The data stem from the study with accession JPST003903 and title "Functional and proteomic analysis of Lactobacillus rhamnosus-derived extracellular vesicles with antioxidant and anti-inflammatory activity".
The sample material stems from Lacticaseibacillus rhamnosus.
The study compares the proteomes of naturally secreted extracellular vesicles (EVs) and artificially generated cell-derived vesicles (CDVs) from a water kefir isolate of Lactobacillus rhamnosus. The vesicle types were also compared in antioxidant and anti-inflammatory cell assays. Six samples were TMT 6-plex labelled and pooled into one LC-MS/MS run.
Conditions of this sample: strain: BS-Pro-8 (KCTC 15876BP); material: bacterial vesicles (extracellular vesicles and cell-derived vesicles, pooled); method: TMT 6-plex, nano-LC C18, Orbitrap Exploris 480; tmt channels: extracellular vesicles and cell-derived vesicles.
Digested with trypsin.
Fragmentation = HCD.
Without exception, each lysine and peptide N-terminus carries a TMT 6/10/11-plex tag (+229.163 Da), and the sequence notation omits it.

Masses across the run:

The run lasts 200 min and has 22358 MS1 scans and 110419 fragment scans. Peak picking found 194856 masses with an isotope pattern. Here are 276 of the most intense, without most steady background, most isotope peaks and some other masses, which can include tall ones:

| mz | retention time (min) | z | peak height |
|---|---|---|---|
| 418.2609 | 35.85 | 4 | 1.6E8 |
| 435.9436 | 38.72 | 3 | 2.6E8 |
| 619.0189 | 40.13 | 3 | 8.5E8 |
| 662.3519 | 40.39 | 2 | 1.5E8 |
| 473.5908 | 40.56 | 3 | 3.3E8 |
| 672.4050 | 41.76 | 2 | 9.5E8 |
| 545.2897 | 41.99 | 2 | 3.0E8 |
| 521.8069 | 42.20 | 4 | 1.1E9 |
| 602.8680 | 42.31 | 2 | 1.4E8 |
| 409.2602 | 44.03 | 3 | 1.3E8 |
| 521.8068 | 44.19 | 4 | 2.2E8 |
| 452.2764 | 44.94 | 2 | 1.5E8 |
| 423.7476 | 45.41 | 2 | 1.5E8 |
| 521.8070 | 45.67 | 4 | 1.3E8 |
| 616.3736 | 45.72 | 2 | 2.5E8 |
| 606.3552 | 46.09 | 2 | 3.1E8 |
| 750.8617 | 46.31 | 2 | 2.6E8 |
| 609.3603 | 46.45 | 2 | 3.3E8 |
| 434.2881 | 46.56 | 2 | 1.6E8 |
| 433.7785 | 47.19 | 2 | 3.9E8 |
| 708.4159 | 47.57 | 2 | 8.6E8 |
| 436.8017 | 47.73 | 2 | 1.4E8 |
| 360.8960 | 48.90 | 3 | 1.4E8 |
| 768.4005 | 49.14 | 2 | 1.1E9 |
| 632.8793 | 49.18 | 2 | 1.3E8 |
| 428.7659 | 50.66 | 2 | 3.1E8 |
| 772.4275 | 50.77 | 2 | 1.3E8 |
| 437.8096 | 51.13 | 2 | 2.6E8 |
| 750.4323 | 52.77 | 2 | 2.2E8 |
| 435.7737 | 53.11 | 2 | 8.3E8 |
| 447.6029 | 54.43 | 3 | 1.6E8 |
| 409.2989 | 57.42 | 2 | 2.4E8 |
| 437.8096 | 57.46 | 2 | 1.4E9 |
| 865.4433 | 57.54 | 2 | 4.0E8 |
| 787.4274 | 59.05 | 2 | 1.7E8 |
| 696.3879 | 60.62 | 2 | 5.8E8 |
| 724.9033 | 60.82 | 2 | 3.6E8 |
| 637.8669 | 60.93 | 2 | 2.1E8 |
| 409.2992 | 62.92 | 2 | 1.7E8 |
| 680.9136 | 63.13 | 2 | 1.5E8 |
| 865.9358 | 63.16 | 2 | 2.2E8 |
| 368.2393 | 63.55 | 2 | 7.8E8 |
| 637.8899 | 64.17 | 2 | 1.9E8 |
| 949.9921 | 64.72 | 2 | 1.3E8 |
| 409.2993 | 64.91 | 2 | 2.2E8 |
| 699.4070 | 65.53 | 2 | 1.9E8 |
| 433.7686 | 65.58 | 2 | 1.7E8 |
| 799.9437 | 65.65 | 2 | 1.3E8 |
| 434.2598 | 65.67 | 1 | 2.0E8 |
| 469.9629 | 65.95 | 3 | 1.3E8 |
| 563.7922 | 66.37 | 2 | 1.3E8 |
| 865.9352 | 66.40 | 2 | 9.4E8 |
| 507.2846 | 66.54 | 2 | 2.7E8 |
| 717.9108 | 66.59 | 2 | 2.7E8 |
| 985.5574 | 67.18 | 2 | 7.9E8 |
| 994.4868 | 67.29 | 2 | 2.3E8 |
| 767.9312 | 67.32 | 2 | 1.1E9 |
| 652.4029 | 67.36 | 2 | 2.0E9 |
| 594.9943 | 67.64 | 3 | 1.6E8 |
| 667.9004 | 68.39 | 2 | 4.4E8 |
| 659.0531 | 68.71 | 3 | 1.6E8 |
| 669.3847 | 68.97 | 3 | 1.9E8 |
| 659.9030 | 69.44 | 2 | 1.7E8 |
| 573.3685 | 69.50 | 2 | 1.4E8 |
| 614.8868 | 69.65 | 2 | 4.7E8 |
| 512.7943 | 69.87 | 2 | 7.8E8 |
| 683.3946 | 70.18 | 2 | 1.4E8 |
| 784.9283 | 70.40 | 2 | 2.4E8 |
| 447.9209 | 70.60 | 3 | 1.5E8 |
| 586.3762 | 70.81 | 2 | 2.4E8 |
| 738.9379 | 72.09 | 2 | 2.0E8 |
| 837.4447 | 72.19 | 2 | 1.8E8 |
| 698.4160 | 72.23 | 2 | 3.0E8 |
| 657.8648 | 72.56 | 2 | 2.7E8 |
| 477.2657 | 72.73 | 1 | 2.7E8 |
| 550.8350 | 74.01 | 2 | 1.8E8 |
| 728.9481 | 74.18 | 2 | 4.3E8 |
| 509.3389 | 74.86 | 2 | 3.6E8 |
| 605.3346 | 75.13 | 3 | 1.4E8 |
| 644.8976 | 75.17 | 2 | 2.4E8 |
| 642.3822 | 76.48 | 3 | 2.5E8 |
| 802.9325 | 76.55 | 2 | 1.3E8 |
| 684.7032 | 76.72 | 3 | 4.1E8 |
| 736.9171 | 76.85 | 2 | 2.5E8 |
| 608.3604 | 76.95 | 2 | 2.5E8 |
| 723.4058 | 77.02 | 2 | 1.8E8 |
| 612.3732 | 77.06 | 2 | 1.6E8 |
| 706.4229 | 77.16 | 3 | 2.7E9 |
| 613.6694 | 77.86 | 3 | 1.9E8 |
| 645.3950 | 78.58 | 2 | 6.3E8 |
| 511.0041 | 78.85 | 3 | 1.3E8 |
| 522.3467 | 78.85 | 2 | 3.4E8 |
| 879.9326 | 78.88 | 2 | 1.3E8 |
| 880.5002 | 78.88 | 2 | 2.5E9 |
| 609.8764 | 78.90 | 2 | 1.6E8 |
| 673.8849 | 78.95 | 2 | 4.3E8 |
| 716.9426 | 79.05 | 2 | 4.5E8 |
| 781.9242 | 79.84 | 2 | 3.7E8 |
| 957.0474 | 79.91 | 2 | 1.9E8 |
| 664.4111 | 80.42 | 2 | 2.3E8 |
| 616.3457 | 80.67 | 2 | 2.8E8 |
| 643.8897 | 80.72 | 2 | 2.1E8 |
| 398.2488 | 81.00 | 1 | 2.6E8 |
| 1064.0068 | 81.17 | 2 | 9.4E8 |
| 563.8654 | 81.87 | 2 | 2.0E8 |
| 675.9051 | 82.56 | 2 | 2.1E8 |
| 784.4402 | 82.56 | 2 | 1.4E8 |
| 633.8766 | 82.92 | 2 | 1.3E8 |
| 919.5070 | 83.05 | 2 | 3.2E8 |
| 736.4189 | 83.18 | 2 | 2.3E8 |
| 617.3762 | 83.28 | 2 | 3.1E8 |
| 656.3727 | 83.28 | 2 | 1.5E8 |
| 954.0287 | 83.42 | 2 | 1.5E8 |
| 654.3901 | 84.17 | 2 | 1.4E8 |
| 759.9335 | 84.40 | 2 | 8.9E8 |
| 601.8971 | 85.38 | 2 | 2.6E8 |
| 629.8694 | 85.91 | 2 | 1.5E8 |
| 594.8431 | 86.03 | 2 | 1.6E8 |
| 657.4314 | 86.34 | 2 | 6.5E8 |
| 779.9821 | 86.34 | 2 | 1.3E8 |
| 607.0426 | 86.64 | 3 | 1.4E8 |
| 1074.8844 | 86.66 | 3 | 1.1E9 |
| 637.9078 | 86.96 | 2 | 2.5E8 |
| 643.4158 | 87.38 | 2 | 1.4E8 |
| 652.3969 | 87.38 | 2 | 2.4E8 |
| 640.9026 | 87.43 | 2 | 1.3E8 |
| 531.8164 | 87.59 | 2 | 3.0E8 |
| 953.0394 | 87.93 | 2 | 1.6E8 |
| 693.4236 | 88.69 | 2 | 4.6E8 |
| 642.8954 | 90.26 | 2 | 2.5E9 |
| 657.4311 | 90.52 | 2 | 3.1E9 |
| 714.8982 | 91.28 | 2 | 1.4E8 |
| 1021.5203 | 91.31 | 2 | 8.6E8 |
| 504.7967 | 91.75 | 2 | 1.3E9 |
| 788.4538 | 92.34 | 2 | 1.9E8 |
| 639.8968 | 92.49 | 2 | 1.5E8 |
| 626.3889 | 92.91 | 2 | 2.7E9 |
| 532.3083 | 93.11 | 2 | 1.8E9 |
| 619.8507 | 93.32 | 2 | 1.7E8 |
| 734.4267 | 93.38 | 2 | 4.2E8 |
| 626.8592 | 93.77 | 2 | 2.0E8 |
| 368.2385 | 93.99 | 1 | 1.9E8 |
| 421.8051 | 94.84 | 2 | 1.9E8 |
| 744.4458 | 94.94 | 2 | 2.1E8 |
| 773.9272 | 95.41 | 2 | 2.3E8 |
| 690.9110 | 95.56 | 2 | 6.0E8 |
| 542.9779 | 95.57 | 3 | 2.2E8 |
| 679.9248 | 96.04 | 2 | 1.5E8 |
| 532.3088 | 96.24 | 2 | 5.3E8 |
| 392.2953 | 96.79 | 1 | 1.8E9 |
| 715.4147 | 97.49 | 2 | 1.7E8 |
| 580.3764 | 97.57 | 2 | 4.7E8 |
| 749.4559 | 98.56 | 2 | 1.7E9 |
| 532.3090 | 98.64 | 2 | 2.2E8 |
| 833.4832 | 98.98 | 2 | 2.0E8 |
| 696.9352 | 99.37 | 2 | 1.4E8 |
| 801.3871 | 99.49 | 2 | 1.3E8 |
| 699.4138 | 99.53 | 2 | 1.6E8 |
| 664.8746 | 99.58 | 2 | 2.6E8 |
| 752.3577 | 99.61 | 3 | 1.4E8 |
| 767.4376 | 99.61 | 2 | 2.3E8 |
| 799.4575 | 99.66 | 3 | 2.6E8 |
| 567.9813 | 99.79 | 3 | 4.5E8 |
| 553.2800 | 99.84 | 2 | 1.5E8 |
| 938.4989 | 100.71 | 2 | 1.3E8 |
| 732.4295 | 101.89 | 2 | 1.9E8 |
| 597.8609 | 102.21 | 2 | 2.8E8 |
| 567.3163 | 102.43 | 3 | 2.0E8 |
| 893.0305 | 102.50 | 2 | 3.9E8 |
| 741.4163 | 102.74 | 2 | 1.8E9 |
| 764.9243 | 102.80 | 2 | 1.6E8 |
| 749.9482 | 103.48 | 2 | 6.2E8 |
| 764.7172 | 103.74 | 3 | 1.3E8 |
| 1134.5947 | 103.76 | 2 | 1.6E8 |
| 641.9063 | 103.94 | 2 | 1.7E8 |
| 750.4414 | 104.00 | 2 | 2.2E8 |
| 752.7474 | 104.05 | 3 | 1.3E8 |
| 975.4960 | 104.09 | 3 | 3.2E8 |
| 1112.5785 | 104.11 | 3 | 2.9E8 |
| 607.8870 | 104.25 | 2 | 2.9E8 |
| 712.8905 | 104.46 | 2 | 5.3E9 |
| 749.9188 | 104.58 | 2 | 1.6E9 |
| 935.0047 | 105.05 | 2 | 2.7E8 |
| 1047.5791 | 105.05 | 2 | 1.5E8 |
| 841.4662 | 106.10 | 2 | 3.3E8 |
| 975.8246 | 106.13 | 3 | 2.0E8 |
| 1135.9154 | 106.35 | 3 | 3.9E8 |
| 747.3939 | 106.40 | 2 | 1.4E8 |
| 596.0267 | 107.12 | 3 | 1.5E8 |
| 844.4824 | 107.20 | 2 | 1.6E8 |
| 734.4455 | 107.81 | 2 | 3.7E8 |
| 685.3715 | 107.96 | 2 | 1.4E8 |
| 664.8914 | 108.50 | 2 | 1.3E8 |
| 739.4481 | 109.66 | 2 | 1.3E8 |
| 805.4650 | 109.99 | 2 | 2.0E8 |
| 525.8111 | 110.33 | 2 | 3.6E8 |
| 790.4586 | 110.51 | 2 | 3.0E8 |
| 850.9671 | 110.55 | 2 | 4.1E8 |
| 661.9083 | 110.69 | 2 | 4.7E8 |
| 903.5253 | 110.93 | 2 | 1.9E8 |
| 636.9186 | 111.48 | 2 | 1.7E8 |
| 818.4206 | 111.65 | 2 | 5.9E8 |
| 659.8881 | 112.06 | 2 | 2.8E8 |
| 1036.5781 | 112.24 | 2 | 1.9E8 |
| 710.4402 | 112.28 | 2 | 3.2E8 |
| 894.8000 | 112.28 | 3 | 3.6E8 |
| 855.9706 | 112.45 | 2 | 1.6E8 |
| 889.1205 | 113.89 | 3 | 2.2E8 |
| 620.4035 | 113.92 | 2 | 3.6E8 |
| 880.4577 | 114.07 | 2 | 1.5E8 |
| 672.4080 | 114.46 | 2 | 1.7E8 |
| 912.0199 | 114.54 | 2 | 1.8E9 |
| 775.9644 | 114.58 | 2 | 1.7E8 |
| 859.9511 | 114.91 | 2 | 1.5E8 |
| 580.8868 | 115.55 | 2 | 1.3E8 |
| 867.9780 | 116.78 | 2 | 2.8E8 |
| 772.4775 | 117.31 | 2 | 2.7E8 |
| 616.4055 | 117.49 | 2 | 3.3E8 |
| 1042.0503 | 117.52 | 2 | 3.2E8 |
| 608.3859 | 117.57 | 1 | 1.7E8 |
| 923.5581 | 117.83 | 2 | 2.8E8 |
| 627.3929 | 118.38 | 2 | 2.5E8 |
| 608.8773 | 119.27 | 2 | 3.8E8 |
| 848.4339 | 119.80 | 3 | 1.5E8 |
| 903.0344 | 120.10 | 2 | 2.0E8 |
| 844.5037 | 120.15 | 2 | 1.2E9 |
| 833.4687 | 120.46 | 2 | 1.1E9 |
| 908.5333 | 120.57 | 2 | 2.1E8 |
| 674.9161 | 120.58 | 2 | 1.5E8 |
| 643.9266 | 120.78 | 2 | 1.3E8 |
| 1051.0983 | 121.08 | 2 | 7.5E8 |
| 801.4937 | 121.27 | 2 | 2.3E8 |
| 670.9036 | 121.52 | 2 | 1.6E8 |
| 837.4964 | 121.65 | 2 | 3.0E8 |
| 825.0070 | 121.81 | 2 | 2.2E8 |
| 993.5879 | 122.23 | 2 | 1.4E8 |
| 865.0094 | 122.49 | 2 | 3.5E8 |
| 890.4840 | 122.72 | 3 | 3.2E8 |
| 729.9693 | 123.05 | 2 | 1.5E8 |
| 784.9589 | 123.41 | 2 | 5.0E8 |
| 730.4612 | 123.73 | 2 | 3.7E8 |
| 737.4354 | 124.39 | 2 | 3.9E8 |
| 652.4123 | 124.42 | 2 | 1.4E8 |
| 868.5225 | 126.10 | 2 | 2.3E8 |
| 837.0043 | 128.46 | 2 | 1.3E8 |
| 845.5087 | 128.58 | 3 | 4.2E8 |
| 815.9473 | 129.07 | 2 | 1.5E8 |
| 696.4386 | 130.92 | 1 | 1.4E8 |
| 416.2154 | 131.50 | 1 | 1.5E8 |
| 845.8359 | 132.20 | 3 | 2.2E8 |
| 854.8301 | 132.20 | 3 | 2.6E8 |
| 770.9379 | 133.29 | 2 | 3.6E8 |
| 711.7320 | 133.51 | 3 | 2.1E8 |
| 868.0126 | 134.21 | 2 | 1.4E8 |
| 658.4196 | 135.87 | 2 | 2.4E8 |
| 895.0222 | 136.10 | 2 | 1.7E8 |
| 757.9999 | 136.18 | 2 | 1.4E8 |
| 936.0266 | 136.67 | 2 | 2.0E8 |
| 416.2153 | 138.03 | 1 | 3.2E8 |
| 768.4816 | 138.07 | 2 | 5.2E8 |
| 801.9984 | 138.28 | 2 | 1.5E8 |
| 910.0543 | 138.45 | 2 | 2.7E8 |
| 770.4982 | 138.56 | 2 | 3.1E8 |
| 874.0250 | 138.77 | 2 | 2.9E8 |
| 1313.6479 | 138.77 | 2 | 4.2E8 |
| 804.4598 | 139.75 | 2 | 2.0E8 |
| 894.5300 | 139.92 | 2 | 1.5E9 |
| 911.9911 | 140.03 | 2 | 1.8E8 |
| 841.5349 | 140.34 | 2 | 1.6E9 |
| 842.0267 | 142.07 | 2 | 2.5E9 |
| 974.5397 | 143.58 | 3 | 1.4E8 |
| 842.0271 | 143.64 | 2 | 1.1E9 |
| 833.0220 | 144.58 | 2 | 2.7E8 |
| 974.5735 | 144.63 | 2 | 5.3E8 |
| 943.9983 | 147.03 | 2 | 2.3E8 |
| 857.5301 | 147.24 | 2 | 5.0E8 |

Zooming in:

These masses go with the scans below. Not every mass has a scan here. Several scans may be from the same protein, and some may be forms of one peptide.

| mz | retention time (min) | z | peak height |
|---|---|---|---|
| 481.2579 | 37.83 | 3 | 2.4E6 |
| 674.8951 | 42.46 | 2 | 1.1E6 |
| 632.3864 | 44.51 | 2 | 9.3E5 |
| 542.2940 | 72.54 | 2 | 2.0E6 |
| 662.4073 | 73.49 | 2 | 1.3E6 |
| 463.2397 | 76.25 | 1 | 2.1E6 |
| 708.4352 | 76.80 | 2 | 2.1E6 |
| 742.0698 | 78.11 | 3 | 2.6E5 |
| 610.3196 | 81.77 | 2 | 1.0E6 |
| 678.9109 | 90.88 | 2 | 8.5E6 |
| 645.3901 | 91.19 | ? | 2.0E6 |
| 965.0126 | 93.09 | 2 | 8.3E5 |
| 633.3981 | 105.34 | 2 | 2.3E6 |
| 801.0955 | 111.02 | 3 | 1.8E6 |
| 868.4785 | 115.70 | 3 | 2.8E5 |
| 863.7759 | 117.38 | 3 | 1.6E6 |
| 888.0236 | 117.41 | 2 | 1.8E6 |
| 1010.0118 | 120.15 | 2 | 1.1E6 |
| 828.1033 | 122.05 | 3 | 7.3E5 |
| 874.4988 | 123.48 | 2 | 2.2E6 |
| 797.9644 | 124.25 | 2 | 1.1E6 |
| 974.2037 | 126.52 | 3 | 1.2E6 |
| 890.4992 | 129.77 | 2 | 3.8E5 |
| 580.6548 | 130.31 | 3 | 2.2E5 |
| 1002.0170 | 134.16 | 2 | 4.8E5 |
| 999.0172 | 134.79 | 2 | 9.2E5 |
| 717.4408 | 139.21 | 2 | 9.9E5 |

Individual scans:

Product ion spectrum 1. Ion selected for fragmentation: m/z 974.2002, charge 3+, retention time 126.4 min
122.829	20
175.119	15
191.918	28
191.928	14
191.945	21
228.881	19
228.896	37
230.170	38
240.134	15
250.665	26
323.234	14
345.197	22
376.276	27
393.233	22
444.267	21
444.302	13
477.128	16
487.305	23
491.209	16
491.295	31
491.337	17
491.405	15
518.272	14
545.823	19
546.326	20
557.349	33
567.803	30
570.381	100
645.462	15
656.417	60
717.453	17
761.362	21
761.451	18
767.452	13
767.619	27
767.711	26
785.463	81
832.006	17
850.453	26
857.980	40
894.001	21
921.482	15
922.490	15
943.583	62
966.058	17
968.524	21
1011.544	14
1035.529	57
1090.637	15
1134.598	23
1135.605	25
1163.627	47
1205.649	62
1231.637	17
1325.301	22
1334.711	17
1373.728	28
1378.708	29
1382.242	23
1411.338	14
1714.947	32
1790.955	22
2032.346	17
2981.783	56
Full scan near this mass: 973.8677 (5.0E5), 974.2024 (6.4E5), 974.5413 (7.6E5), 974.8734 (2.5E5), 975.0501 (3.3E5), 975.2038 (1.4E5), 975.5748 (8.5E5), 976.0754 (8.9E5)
Matches:
  YQTLDANVAPALVEDTAASDLKR as its M+1 isotope (confident)
Protein: DNA mismatch repair protein MutL (mutL, A0AB74ICD7)
Annotation: 175.119 [y1], 230.170 [whole tag], 240.134 [int APA], 323.234 [y3^2], 393.233 [b1], 545.823 [y8^2], 546.326 [y8^2+i], 645.462 [y3], 850.453 [b5], 857.980 [y14^2], 921.482 [b6], 922.490 [b6+i], 1035.529 [b7], 1090.637 [y8], 1134.598 [b8], 1135.605 [b8+i], 1334.711 [y10], 1373.728 [b11]

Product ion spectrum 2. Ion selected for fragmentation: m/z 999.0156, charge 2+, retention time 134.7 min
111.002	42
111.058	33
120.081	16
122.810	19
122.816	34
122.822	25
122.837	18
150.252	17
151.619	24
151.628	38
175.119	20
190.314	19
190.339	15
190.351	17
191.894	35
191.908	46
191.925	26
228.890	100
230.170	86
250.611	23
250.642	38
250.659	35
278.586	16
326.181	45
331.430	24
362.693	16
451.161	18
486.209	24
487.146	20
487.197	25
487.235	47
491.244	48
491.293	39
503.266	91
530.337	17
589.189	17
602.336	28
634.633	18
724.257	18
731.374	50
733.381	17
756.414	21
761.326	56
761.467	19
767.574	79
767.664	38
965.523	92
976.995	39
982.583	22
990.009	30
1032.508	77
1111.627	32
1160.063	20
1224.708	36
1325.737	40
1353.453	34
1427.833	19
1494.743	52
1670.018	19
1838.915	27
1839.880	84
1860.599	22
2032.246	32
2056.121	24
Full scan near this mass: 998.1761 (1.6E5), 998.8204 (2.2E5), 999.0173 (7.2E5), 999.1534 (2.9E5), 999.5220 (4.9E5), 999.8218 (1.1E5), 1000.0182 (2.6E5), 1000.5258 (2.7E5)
Matches:
  GTDVEVSDLFFNTPAR (leaning)
Protein: DNA mismatch repair protein MutL (mutL, A0AB74ICD7), if the peptide is right
Annotation: 120.081 [imm(F)], 175.119 [y1], 230.170 [whole tag], 326.181 [y3-NH3], 503.266 [b3], 602.336 [b4], 731.374 [b5], 965.523 [y8], 990.009 [prec-H2O^2], 1032.508 [b8], 1494.743 [y13]

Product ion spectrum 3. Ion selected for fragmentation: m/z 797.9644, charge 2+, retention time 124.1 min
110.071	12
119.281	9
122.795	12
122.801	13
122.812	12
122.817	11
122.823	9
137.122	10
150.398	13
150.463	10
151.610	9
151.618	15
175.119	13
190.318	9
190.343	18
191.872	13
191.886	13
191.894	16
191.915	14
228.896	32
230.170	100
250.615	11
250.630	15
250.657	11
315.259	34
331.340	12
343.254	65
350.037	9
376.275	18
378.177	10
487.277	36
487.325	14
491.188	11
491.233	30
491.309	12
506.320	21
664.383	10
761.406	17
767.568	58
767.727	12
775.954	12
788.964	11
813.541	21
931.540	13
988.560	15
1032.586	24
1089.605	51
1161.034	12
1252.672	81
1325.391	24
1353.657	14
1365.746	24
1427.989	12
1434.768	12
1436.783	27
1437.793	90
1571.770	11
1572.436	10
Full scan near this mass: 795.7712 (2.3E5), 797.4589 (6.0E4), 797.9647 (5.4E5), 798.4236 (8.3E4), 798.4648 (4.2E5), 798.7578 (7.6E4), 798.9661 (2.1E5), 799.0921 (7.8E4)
Matches:
  IYGPTGIGVLYGR (confident)
Protein: cysteine desulfurase (BWR10_05620, A0AAC9LVI1)
Annotation: 175.119 [y1], 230.170 [whole tag], 315.259 [a1], 343.254 [b1], 378.177 [y3-NH3], 506.320 [b2], 664.383 [y6], 788.964 [prec-H2O^2], 931.540 [b7], 988.560 [b8], 1032.586 [y10], 1089.605 [y11], 1252.672 [y12]

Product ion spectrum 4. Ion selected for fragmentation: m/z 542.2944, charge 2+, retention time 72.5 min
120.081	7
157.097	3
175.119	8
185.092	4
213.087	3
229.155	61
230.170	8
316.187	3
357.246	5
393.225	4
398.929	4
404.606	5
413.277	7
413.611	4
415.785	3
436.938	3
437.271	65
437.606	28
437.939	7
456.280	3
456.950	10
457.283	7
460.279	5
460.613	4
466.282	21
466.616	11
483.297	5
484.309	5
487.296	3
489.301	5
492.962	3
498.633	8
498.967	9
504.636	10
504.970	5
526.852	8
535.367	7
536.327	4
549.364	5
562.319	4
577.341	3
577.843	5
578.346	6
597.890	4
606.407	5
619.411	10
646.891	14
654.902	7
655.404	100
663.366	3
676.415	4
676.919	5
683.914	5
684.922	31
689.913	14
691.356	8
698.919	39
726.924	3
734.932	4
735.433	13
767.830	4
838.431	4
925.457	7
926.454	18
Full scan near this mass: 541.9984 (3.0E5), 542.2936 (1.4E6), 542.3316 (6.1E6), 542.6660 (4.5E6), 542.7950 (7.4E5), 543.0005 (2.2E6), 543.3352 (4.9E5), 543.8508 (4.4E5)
Matches:
  AFNEFAR (fairly confident)
Protein: DNA topoisomerase 4 subunit B (parE, A0AAX0K289)
Annotation: 120.081 [imm(F)], 175.119 [y1], 230.170 [whole tag], 393.225 [y3], 562.319 [b3], 663.366 [a4], 691.356 [b4], 838.431 [b5]

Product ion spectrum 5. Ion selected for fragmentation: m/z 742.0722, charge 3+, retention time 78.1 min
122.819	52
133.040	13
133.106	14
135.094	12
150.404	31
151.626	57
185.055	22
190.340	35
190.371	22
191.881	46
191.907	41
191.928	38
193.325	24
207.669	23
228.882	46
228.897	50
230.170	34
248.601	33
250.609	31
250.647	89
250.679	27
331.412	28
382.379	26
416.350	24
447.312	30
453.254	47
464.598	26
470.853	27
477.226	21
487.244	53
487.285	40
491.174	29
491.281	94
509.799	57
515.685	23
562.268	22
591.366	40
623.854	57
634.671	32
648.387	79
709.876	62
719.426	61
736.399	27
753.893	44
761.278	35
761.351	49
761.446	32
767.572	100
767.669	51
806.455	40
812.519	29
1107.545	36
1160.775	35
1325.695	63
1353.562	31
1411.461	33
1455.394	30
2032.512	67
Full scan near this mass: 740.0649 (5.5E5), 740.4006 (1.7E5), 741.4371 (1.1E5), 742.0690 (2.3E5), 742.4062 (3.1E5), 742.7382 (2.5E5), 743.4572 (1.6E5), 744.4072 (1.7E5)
Matches:
  RNELYLVEGDSAGGSAK (confident)
Protein: DNA topoisomerase 4 subunit B (parE, A0AAX0K289)
Annotation: 230.170 [whole tag], 447.312 [y2], 453.254 [b5^2], 509.799 [b6^2], 591.366 [y4], 623.854 [b8^2], 648.387 [y5], 709.876 [b10^2], 719.426 [y6], 736.399 [prec-NH3^3], 806.455 [y7], 1107.545 [y10]

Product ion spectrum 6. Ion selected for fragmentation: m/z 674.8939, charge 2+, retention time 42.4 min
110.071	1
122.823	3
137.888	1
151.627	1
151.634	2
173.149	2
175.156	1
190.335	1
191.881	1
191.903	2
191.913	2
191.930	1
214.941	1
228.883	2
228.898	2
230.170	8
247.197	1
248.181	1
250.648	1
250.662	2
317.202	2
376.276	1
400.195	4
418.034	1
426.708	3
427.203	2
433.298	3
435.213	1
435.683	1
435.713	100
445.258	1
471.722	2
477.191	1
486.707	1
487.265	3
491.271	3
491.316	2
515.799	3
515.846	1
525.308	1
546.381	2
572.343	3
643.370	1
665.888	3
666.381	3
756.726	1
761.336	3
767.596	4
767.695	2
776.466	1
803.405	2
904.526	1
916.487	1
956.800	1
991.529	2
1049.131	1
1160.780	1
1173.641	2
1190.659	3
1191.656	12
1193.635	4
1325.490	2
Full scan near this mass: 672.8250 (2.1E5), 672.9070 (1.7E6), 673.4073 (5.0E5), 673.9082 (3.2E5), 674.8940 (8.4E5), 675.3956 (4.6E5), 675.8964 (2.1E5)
Matches:
  SQQTELGK (fairly confident)
Protein: DNA mismatch repair protein MutL (mutL, A0AB74ICD7)
Annotation: 230.170 [whole tag], 317.202 [b1], 376.276 [y1], 433.298 [y2], 445.258 [b2], 546.381 [y3], 665.888 [prec-H2O^2], 666.381 [prec-NH3^2], 776.466 [y5], 803.405 [b5], 904.526 [y6], 916.487 [b6]

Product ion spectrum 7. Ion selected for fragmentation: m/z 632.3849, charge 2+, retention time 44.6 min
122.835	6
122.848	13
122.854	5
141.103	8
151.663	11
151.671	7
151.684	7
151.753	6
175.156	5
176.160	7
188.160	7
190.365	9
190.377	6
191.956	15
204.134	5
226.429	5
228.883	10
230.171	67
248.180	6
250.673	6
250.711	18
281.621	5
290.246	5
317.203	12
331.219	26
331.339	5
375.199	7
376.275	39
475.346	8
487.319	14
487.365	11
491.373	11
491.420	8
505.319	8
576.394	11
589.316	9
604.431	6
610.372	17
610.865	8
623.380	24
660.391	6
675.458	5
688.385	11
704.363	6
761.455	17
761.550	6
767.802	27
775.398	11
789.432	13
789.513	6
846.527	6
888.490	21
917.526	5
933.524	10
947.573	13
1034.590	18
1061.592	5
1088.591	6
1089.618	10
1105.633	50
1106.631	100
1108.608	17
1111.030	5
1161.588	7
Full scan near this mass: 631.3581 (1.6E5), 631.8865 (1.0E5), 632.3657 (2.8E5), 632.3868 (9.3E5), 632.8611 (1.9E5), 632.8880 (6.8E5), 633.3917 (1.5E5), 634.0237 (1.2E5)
Matches:
  STGNVTVK (confident)
Protein: Two-component system regulatory protein YycI (E6L36_00645, A0A508YL74)
Annotation: 230.171 [whole tag], 317.203 [b1], 376.275 [y1], 475.346 [y2], 576.394 [y3], 589.316 [b4], 623.380 [prec-H2O^2], 660.391 [a5], 675.458 [y4], 688.385 [b5], 789.432 [b6], 789.513 [y5], 846.527 [y6], 947.573 [y7]

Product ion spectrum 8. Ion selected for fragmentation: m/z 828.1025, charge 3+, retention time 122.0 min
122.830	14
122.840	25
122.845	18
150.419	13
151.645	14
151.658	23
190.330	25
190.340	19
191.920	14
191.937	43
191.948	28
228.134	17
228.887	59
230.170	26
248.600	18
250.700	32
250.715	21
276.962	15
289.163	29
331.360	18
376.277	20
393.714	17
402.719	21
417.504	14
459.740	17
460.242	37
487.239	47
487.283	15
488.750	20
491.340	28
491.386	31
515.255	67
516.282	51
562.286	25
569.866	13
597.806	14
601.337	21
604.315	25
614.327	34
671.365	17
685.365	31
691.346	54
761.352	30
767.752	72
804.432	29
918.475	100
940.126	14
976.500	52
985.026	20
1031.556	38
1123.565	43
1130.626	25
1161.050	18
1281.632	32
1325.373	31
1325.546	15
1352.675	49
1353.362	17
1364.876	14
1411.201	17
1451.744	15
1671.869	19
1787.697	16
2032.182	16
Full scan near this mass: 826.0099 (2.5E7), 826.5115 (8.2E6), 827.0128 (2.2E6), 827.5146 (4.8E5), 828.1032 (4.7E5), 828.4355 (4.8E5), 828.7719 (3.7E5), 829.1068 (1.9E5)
Matches:
  GTTDSLNLVASAFGPHAVPEGGR (confident)
Protein: cysteine desulfurase (BWR10_05620, A0AAC9LVI1)
Annotation: 228.134 [int LN], 230.170 [whole tag], 289.163 [y3], 460.242 [y9^2], 488.750 [y10^2], 515.255 [y5], 562.286 [y11^2], 597.806 [y12^2], 604.315 [b4], 614.327 [y6], 685.365 [y7], 691.346 [b5], 804.432 [b6], 918.475 [b7], 976.500 [y10], 1031.556 [b8], 1123.565 [y11], 1130.626 [b9], 1281.632 [y13], 1352.675 [y14], 1451.744 [y15]

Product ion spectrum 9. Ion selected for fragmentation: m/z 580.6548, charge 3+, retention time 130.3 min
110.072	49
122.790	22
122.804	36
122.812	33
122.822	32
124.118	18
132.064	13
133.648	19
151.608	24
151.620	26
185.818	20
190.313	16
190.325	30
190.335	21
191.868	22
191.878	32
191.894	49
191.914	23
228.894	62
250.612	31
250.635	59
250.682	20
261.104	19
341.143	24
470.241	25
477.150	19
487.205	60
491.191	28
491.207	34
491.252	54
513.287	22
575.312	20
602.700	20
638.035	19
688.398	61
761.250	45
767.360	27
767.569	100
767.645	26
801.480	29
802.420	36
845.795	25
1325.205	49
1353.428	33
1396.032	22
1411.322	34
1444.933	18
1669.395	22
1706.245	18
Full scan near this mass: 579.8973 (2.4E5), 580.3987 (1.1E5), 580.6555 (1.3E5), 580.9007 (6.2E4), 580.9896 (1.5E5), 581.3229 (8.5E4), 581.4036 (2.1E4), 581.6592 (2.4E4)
Matches:
  EDQLSHLLSEAIR (leaning)
Protein: DNA mismatch repair protein MutL (mutL, A0AB74ICD7), if the peptide is right
Annotation: 110.072 [imm(H)], 470.241 [b6^2], 513.287 [y9^2], 575.312 [y5], 688.398 [y6], 801.480 [y7], 802.420 [b5]

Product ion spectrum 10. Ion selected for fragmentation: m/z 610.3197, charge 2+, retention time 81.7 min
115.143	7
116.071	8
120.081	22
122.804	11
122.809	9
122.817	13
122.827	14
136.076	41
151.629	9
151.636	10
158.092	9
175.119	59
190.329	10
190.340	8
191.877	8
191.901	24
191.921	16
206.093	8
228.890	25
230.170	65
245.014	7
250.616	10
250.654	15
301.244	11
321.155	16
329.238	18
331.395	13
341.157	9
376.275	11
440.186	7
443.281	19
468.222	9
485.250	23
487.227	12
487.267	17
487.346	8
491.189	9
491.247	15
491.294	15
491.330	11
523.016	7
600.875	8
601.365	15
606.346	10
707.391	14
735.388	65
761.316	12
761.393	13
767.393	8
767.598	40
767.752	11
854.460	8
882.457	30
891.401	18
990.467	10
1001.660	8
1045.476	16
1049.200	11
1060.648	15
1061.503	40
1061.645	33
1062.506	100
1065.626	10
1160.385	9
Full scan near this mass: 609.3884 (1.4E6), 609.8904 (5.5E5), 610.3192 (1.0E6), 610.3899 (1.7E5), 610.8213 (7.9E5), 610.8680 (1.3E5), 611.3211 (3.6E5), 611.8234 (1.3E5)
Matches:
  VNYEFYR (confident)
Protein: DNA mismatch repair protein MutL (mutL, A0AB74ICD7)
Annotation: 120.081 [imm(F)], 136.076 [imm(Y)], 158.092 [y1-NH3], 175.119 [y1], 230.170 [whole tag], 301.244 [a1], 321.155 [y2-NH3], 329.238 [b1], 443.281 [b2], 468.222 [y3-NH3], 485.250 [y3], 606.346 [b3], 707.391 [a4], 735.388 [b4], 854.460 [a5], 882.457 [b5], 891.401 [y6]

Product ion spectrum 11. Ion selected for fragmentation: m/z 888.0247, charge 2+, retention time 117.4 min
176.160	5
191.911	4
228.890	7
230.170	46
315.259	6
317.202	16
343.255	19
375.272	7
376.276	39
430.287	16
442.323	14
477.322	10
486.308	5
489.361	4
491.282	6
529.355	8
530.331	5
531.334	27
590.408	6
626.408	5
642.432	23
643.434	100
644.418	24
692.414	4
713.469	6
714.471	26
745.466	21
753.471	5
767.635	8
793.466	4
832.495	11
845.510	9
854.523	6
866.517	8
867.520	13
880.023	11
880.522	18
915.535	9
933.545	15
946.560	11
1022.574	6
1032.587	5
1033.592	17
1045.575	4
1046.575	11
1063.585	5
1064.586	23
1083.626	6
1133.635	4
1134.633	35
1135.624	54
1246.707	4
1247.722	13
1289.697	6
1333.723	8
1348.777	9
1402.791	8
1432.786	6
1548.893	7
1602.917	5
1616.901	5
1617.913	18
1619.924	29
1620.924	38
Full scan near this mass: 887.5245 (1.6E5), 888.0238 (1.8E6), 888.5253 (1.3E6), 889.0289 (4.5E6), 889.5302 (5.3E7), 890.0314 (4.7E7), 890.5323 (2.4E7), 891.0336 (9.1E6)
Matches:
  LVSYTQTYLTK (confident)
Protein: Two-component system regulatory protein YycI (E6L36_00645, A0A508YL74)
Annotation: 230.170 [whole tag], 315.259 [a1], 343.255 [b1], 376.276 [y1], 442.323 [b2], 477.322 [y2], 529.355 [b3], 590.408 [y3], 692.414 [b4], 753.471 [y4], 793.466 [b5], 854.523 [y5], 1022.574 [b7], 1083.626 [y7], 1333.723 [y9], 1432.786 [y10]

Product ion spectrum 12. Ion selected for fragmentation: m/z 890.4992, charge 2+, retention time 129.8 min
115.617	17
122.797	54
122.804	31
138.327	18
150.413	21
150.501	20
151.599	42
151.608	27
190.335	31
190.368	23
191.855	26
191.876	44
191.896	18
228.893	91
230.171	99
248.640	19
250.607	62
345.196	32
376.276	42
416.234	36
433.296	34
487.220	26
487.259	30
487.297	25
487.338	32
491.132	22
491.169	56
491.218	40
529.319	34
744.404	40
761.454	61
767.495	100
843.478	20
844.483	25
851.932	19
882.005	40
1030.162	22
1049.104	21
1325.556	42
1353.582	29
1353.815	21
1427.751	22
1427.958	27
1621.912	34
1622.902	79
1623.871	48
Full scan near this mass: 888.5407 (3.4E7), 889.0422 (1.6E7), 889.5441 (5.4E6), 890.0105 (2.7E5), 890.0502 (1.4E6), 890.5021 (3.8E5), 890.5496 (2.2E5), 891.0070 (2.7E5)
Matches:
  DALSQVIN[+0.9840]FEGK (leaning)
Protein: DNA topoisomerase 4 subunit B (parE, A0AAX0K289), if the peptide is right
Annotation: 230.171 [whole tag], 345.196 [b1], 376.276 [y1], 416.234 [b2], 433.296 [y2], 529.319 [b3], 744.404 [b5], 843.478 [b6]

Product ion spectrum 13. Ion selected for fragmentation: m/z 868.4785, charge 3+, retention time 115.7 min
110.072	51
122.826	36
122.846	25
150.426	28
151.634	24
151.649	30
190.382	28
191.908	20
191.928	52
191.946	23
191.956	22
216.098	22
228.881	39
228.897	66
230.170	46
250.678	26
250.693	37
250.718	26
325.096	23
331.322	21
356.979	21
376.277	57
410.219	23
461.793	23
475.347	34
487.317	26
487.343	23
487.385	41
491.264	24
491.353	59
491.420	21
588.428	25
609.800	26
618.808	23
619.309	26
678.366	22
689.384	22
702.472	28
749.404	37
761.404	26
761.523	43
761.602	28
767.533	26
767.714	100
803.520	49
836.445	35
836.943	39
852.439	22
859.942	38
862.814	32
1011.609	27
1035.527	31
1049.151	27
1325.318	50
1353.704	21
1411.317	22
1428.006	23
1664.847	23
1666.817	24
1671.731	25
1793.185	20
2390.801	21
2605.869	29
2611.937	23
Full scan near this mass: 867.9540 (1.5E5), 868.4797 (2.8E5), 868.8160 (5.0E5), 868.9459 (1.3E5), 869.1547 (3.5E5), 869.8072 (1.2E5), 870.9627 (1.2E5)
Matches:
  GDYLASQANSALTAAHTNLVK (confident)
Protein: Two-component system regulatory protein YycI (E6L36_00645, A0A508YL74)
Annotation: 110.072 [imm(H)], 230.170 [whole tag], 376.277 [y1], 461.793 [y6-H2O^2], 475.347 [y2], 588.428 [y3], 678.366 [b4], 702.472 [y4], 749.404 [b5], 803.520 [y5], 836.445 [b6], 862.814 [prec-NH3^3], 1011.609 [y7], 1035.527 [b8]

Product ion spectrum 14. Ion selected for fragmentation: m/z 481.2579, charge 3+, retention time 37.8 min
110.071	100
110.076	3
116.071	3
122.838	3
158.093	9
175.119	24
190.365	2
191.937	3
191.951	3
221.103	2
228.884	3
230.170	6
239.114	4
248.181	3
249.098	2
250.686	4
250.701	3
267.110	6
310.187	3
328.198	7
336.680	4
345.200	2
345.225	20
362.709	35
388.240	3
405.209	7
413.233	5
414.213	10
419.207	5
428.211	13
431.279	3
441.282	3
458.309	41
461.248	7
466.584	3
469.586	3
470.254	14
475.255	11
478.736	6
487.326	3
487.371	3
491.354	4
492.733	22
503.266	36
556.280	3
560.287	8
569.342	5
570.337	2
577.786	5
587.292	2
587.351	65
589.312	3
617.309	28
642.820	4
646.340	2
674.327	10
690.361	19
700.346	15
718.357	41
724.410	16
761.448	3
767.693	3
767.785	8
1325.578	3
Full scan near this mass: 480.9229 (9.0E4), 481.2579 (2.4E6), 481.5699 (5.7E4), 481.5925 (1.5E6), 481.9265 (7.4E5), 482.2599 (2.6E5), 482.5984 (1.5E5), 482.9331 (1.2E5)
Matches:
  TGDGGTHEIGLR (confident)
Protein: DNA topoisomerase 4 subunit B (parE, A0AAX0K289)
Annotation: 110.071 [imm(H)], 158.093 [y1-NH3], 175.119 [y1], 221.103 [int TH-H2O], 230.170 [whole tag], 239.114 [int TH], 249.098 [int HE-H2O], 267.110 [int HE], 328.198 [y3-NH3], 345.225 [y3], 362.709 [y6^2], 388.240 [b2], 413.233 [y7^2], 419.207 [b7-H2O^2], 428.211 [b7^2], 441.282 [y4-NH3], 458.309 [y4], 461.248 [y9-H2O^2], 470.254 [y9^2], 475.255 [prec-H2O^3], 492.733 [b8^2], 503.266 [b3], 556.280 [y11^2], 560.287 [b4], 569.342 [y5-H2O], 577.786 [b10^2], 587.351 [y5], 589.312 [a5], 617.309 [b5], 690.361 [a6], 700.346 [b6-H2O], 718.357 [b6], 724.410 [y6]

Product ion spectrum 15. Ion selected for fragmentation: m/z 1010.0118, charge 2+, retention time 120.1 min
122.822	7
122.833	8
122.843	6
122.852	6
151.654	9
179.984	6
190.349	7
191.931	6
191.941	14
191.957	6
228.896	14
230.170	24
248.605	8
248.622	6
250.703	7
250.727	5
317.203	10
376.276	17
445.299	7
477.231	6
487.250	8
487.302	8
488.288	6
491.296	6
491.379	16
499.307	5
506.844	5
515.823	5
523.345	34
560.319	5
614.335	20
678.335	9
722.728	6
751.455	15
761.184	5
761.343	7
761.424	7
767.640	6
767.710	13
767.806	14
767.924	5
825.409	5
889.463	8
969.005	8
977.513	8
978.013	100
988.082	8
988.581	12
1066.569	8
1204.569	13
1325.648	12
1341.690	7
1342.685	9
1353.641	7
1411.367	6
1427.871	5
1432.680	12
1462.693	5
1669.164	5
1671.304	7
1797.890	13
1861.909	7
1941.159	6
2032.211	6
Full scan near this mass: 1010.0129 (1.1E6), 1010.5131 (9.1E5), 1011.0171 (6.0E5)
Matches:
  SM[+15.9949]VDFQAEDLDFK (confident)
Protein: DNA mismatch repair protein MutL (mutL, A0AB74ICD7)
Annotation: 230.170 [whole tag], 317.203 [b1], 376.276 [y1], 499.307 [b3-CH4SO], 523.345 [y2], 614.335 [b4-CH4SO], 678.335 [b4], 751.455 [y4], 825.409 [b5], 889.463 [b6-CH4SO], 977.513 [y6-H2O], 978.013 [prec-CH4SO^2], 1066.569 [y7], 1204.569 [b9-CH4SO], 1341.690 [y9], 1342.685 [y9+i], 1432.680 [b11-CH4SO]

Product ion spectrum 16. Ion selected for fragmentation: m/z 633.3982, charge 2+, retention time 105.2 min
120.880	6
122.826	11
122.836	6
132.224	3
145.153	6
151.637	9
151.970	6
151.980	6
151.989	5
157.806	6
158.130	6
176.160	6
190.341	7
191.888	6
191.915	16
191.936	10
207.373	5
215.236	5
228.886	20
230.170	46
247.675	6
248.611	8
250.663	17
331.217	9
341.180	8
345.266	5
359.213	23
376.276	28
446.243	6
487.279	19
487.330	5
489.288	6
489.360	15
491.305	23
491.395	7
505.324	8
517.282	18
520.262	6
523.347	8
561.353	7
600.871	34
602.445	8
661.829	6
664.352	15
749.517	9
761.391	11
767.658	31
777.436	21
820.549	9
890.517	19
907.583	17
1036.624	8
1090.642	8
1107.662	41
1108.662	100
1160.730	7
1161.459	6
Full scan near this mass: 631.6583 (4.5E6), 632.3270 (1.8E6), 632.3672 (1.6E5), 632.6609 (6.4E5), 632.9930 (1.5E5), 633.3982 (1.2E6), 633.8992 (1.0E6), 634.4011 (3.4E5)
Matches:
  ESAFLLK (confident)
Protein: DNA topoisomerase 4 subunit B (parE, A0AAX0K289)
Annotation: 230.170 [whole tag], 331.217 [a1], 359.213 [b1], 376.276 [y1], 446.243 [b2], 489.288 [a3], 489.360 [y2], 517.282 [b3], 602.445 [y3], 664.352 [b4], 749.517 [y4], 777.436 [b5], 820.549 [y5], 890.517 [b6], 907.583 [y6]

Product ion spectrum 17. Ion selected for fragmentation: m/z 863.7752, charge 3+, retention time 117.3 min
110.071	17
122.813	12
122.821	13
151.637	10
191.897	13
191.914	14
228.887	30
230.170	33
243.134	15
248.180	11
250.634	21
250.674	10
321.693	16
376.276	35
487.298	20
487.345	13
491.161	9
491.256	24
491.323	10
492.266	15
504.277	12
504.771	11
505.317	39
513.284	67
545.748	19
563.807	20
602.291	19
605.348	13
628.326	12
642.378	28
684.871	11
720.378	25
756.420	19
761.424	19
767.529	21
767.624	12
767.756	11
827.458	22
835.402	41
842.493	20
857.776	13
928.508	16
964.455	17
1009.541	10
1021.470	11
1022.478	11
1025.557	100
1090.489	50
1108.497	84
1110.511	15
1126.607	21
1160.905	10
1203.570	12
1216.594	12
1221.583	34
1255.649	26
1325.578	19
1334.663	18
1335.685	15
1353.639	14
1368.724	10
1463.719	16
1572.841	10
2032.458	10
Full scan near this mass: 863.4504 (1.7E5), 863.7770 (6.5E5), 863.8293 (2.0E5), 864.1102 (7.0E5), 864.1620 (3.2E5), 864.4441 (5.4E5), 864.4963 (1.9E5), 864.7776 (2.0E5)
Matches:
  FDLDDEGSILETPTANHEK (confident)
Protein: DNA topoisomerase 4 subunit B (parE, A0AAX0K289)
Annotation: 110.071 [imm(H)], 230.170 [whole tag], 243.134 [int LE], 321.693 [y3^2], 376.276 [y1], 492.266 [b2], 504.277 [y7-H2O^2], 504.771 [y7-NH3^2], 505.317 [y2], 513.284 [y7^2], 563.807 [y8^2], 605.348 [b3], 628.326 [y9^2], 642.378 [y3], 684.871 [y10^2], 720.378 [b4], 756.420 [y4], 827.458 [y5], 835.402 [b5], 857.776 [prec-H2O^3], 928.508 [y6], 964.455 [b6], 1021.470 [b7], 1022.478 [b7+i], 1025.557 [y7], 1090.489 [b8-H2O], 1108.497 [b8], 1126.607 [y8], 1203.570 [b9-H2O], 1221.583 [b9], 1255.649 [y9], 1334.663 [b10], 1368.724 [y10], 1463.719 [b11]

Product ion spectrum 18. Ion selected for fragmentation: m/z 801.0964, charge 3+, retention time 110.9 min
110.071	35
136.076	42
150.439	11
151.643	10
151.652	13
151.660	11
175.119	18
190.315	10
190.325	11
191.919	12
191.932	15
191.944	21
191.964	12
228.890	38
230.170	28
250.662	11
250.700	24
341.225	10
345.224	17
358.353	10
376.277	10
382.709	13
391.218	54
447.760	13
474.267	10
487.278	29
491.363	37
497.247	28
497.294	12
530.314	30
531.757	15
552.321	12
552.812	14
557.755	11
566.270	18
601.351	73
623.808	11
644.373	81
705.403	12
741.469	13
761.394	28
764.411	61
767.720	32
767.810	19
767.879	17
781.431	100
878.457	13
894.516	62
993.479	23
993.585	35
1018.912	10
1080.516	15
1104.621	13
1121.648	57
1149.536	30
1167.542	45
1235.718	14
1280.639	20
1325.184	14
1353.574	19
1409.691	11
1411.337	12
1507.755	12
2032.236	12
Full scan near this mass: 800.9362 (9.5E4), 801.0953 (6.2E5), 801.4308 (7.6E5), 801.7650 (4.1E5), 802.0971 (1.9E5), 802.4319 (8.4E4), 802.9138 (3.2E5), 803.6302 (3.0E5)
Matches:
  ATQAYNDSSIQVLHGLEAVR (confident)
Protein: DNA topoisomerase 4 subunit B (parE, A0AAX0K289)
Annotation: 110.071 [imm(H)], 136.076 [imm(Y)], 175.119 [y1], 230.170 [whole tag], 345.224 [y3], 382.709 [y7-NH3^2], 391.218 [y7^2], 447.760 [y8^2], 474.267 [y4], 497.294 [y9^2], 530.314 [b3], 552.321 [y10-H2O^2], 552.812 [y10-NH3^2], 601.351 [b4], 644.373 [y6], 764.411 [b5], 781.431 [y7], 878.457 [b6], 894.516 [y8], 993.479 [b7], 993.585 [y9], 1080.516 [b8], 1104.621 [y10-NH3], 1121.648 [y10], 1149.536 [b9-H2O], 1167.542 [b9], 1280.639 [b10], 1507.755 [b12]

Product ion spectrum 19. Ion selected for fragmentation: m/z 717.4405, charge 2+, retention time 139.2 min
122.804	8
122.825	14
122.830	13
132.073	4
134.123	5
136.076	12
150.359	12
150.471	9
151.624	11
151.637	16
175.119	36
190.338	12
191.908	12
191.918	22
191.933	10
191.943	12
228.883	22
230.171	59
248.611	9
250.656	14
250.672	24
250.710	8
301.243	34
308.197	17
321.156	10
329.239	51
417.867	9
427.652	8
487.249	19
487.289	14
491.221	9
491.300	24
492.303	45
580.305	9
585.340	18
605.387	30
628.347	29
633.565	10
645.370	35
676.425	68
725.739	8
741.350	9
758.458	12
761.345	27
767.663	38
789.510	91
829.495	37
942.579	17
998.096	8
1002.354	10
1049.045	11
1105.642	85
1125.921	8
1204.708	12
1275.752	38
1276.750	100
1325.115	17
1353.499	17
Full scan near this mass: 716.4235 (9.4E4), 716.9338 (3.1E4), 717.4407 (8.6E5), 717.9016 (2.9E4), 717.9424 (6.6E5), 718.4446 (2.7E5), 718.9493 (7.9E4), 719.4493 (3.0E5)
Matches:
  VYIALPPLYR (confident)
Protein: DNA topoisomerase 4 subunit B (parE, A0AAX0K289)
Annotation: 136.076 [imm(Y)], 175.119 [y1], 230.171 [whole tag], 301.243 [a1], 308.197 [int LPP], 321.156 [y2-NH3], 329.239 [b1], 492.303 [b2], 605.387 [b3], 628.347 [y5-NH3], 645.370 [y5], 676.425 [b4], 758.458 [y6], 789.510 [b5], 829.495 [y7], 942.579 [y8], 1105.642 [y9]

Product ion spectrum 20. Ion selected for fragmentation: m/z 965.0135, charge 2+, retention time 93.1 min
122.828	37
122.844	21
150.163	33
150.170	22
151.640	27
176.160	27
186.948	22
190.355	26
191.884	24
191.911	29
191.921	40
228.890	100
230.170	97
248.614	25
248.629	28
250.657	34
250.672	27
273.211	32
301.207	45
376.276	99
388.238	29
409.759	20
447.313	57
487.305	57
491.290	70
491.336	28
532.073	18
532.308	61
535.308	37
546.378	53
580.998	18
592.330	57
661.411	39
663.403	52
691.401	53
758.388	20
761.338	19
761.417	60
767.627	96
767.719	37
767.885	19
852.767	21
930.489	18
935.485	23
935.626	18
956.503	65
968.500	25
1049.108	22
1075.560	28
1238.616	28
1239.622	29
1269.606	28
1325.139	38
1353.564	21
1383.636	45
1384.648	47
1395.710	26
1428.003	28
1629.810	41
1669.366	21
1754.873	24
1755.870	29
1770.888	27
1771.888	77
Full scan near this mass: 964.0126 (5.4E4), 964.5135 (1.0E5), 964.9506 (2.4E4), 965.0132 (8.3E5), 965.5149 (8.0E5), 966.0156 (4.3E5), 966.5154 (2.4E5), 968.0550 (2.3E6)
Matches:
  ASFGVYNNADDVAK (confident)
Protein: cysteine desulfurase (BWR10_05620, A0AAC9LVI1)
Annotation: 230.170 [whole tag], 273.211 [a1], 301.207 [b1], 376.276 [y1], 388.238 [b2], 447.313 [y2], 535.308 [b3], 546.378 [y3], 592.330 [b4], 661.411 [y4], 663.403 [a5], 691.401 [b5], 956.503 [prec-NH3^2], 968.500 [b7], 1075.560 [y8], 1238.616 [y9], 1239.622 [y9+i], 1383.636 [b11], 1384.648 [b11+i]

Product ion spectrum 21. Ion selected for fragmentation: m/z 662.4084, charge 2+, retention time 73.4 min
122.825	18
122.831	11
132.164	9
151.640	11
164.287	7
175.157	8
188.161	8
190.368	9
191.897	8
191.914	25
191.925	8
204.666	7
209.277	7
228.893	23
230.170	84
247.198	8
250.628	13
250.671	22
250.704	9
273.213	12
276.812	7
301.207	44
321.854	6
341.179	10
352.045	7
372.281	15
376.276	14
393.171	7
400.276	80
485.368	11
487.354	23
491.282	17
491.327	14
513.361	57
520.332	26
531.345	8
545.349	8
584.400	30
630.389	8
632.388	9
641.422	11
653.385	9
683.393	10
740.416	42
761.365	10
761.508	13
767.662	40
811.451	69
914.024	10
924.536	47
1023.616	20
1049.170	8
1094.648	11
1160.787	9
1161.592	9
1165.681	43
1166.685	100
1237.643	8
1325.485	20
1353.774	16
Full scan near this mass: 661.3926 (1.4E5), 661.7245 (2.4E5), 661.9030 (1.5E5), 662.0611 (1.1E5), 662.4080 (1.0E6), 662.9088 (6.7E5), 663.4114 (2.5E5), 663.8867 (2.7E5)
Matches:
  AVIAGYGSK (confident)
Protein: DNA mismatch repair protein MutL (mutL, A0AB74ICD7)
Annotation: 230.170 [whole tag], 273.213 [a1], 301.207 [b1], 372.281 [a2], 376.276 [y1], 400.276 [b2], 485.368 [a3], 513.361 [b3], 520.332 [y3], 584.400 [b4], 641.422 [b5], 683.393 [y4], 740.416 [y5], 811.451 [y6], 924.536 [y7]

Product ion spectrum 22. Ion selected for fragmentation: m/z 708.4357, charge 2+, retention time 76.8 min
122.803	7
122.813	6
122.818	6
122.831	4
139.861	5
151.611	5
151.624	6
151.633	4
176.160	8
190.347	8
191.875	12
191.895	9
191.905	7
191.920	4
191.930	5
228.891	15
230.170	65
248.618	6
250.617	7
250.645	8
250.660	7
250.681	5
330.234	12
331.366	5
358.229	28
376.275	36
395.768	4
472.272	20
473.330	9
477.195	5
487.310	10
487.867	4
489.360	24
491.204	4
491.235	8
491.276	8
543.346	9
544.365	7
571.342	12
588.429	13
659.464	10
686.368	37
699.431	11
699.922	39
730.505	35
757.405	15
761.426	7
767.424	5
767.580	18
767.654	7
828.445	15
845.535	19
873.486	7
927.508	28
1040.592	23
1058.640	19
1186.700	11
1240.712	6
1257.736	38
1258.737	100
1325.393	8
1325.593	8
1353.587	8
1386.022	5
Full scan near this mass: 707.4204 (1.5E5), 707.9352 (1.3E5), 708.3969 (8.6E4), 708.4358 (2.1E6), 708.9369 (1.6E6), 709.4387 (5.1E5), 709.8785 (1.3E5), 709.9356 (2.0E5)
Matches:
  QNVDAAVLK (confident)
Protein: cysteine desulfurase (BWR10_05620, A0AAC9LVI1)
Annotation: 230.170 [whole tag], 330.234 [y4^2], 358.229 [b1], 376.275 [y1], 472.272 [b2], 489.360 [y2], 543.346 [a3], 571.342 [b3], 588.429 [y3], 659.464 [y4], 686.368 [b4], 699.431 [prec-H2O^2], 699.922 [prec-NH3^2], 730.505 [y5], 757.405 [b5], 828.445 [b6], 845.535 [y6], 927.508 [b7], 1040.592 [b8], 1058.640 [y8]

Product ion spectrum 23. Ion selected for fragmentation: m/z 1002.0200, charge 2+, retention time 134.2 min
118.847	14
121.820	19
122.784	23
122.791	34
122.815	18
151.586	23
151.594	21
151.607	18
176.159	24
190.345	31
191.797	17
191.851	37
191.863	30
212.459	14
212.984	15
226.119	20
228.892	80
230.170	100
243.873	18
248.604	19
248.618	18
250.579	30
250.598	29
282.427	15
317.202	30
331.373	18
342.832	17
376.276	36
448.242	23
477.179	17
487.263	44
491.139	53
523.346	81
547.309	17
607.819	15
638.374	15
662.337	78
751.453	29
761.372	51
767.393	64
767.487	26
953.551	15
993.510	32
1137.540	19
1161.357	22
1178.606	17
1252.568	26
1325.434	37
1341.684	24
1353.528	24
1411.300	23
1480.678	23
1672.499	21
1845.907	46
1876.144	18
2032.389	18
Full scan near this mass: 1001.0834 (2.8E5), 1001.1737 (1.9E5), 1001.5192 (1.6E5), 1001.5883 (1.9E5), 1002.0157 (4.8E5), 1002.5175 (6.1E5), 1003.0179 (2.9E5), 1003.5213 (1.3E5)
Compared with scan 15, the neutral mass is about 15.98 Da lighter. Recurring here: that scan's b1, y1, y2, y4 and y9. Shifted by that mass: scan 15's b4 to 662.337.
Matches:
  SMVDFQAEDLDFK (confident)
Protein: DNA mismatch repair protein MutL (mutL, A0AB74ICD7)
Annotation: 230.170 [whole tag], 317.202 [b1], 376.276 [y1], 448.242 [b2], 523.346 [y2], 547.309 [b3], 638.374 [y3], 662.337 [b4], 751.453 [y4], 1137.540 [b8], 1252.568 [b9], 1341.684 [y9], 1480.678 [b11]

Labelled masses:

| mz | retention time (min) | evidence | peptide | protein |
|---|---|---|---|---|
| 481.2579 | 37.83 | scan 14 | TGDGGTHEIGLR | parE |
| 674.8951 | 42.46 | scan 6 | SQQTELGK | mutL |
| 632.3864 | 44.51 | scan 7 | STGNVTVK | Two-component system regulatory protein YycI (A0A508YL74) |
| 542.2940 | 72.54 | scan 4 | AFNEFAR | parE |
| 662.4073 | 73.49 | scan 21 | AVIAGYGSK | mutL |
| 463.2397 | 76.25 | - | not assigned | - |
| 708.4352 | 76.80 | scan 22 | QNVDAAVLK | cysteine desulfurase (A0AAC9LVI1) |
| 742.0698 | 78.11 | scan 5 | RNELYLVEGDSAGGSAK | parE |
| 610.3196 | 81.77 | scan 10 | VNYEFYR | mutL |
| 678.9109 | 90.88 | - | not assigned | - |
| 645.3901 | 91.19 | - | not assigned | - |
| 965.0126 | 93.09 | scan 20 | ASFGVYNNADDVAK | cysteine desulfurase (A0AAC9LVI1) |
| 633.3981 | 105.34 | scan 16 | ESAFLLK | parE |
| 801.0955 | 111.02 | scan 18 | ATQAYNDSSIQVLHGLEAVR | parE |
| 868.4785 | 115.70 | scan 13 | GDYLASQANSALTAAHTNLVK | Two-component system regulatory protein YycI (A0A508YL74) |
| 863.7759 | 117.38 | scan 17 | FDLDDEGSILETPTANHEK | parE |
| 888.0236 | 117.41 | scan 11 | LVSYTQTYLTK | Two-component system regulatory protein YycI (A0A508YL74) |
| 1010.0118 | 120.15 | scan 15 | SM[+15.9949]VDFQAEDLDFK | mutL |
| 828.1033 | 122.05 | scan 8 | GTTDSLNLVASAFGPHAVPEGGR | cysteine desulfurase (A0AAC9LVI1) |
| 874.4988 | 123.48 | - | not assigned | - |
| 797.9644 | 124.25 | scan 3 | IYGPTGIGVLYGR | cysteine desulfurase (A0AAC9LVI1) |
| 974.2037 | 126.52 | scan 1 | YQTLDANVAPALVEDTAASDLKR as its M+1 isotope | mutL |
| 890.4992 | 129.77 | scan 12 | DALSQVIN[+0.9840]FEGK (uncertain) | parE, if the peptide is right |
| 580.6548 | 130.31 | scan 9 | EDQLSHLLSEAIR (uncertain) | mutL, if the peptide is right |
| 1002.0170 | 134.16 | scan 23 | SMVDFQAEDLDFK | mutL |
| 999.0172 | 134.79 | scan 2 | GTDVEVSDLFFNTPAR (uncertain) | mutL, if the peptide is right |
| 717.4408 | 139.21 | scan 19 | VYIALPPLYR | parE |

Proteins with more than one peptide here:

- Scans 1, 6, 10, 15, 21 and 23: 5 peptides of DNA mismatch repair protein MutL (mutL, A0AB74ICD7). These scans cover residues 162-169, 219-231, 266-274, 420-442 and 483-489 of its 650 residues. Scans 2 and 9 may belong here too.
- Scans 3, 8, 20 and 22: 4 peptides of cysteine desulfurase (BWR10_05620, A0AAC9LVI1). These scans cover residues 83-105, 217-229, 285-293 and 369-382 of its 398 residues.
- Scans 4, 5, 14, 16, 17, 18 and 19: 7 peptides of DNA topoisomerase 4 subunit B (parE, A0AAX0K289). These scans cover residues 4-23, 195-201, 276-287, 293-299, 422-438, 531-540 and 635-653 of its 670 residues. Scan 12 may belong here too.
- Scans 7, 11 and 13: 3 peptides of Two-component system regulatory protein YycI (E6L36_00645, A0A508YL74). These scans cover residues 64-84, 169-179 and 242-249 of its 265 residues.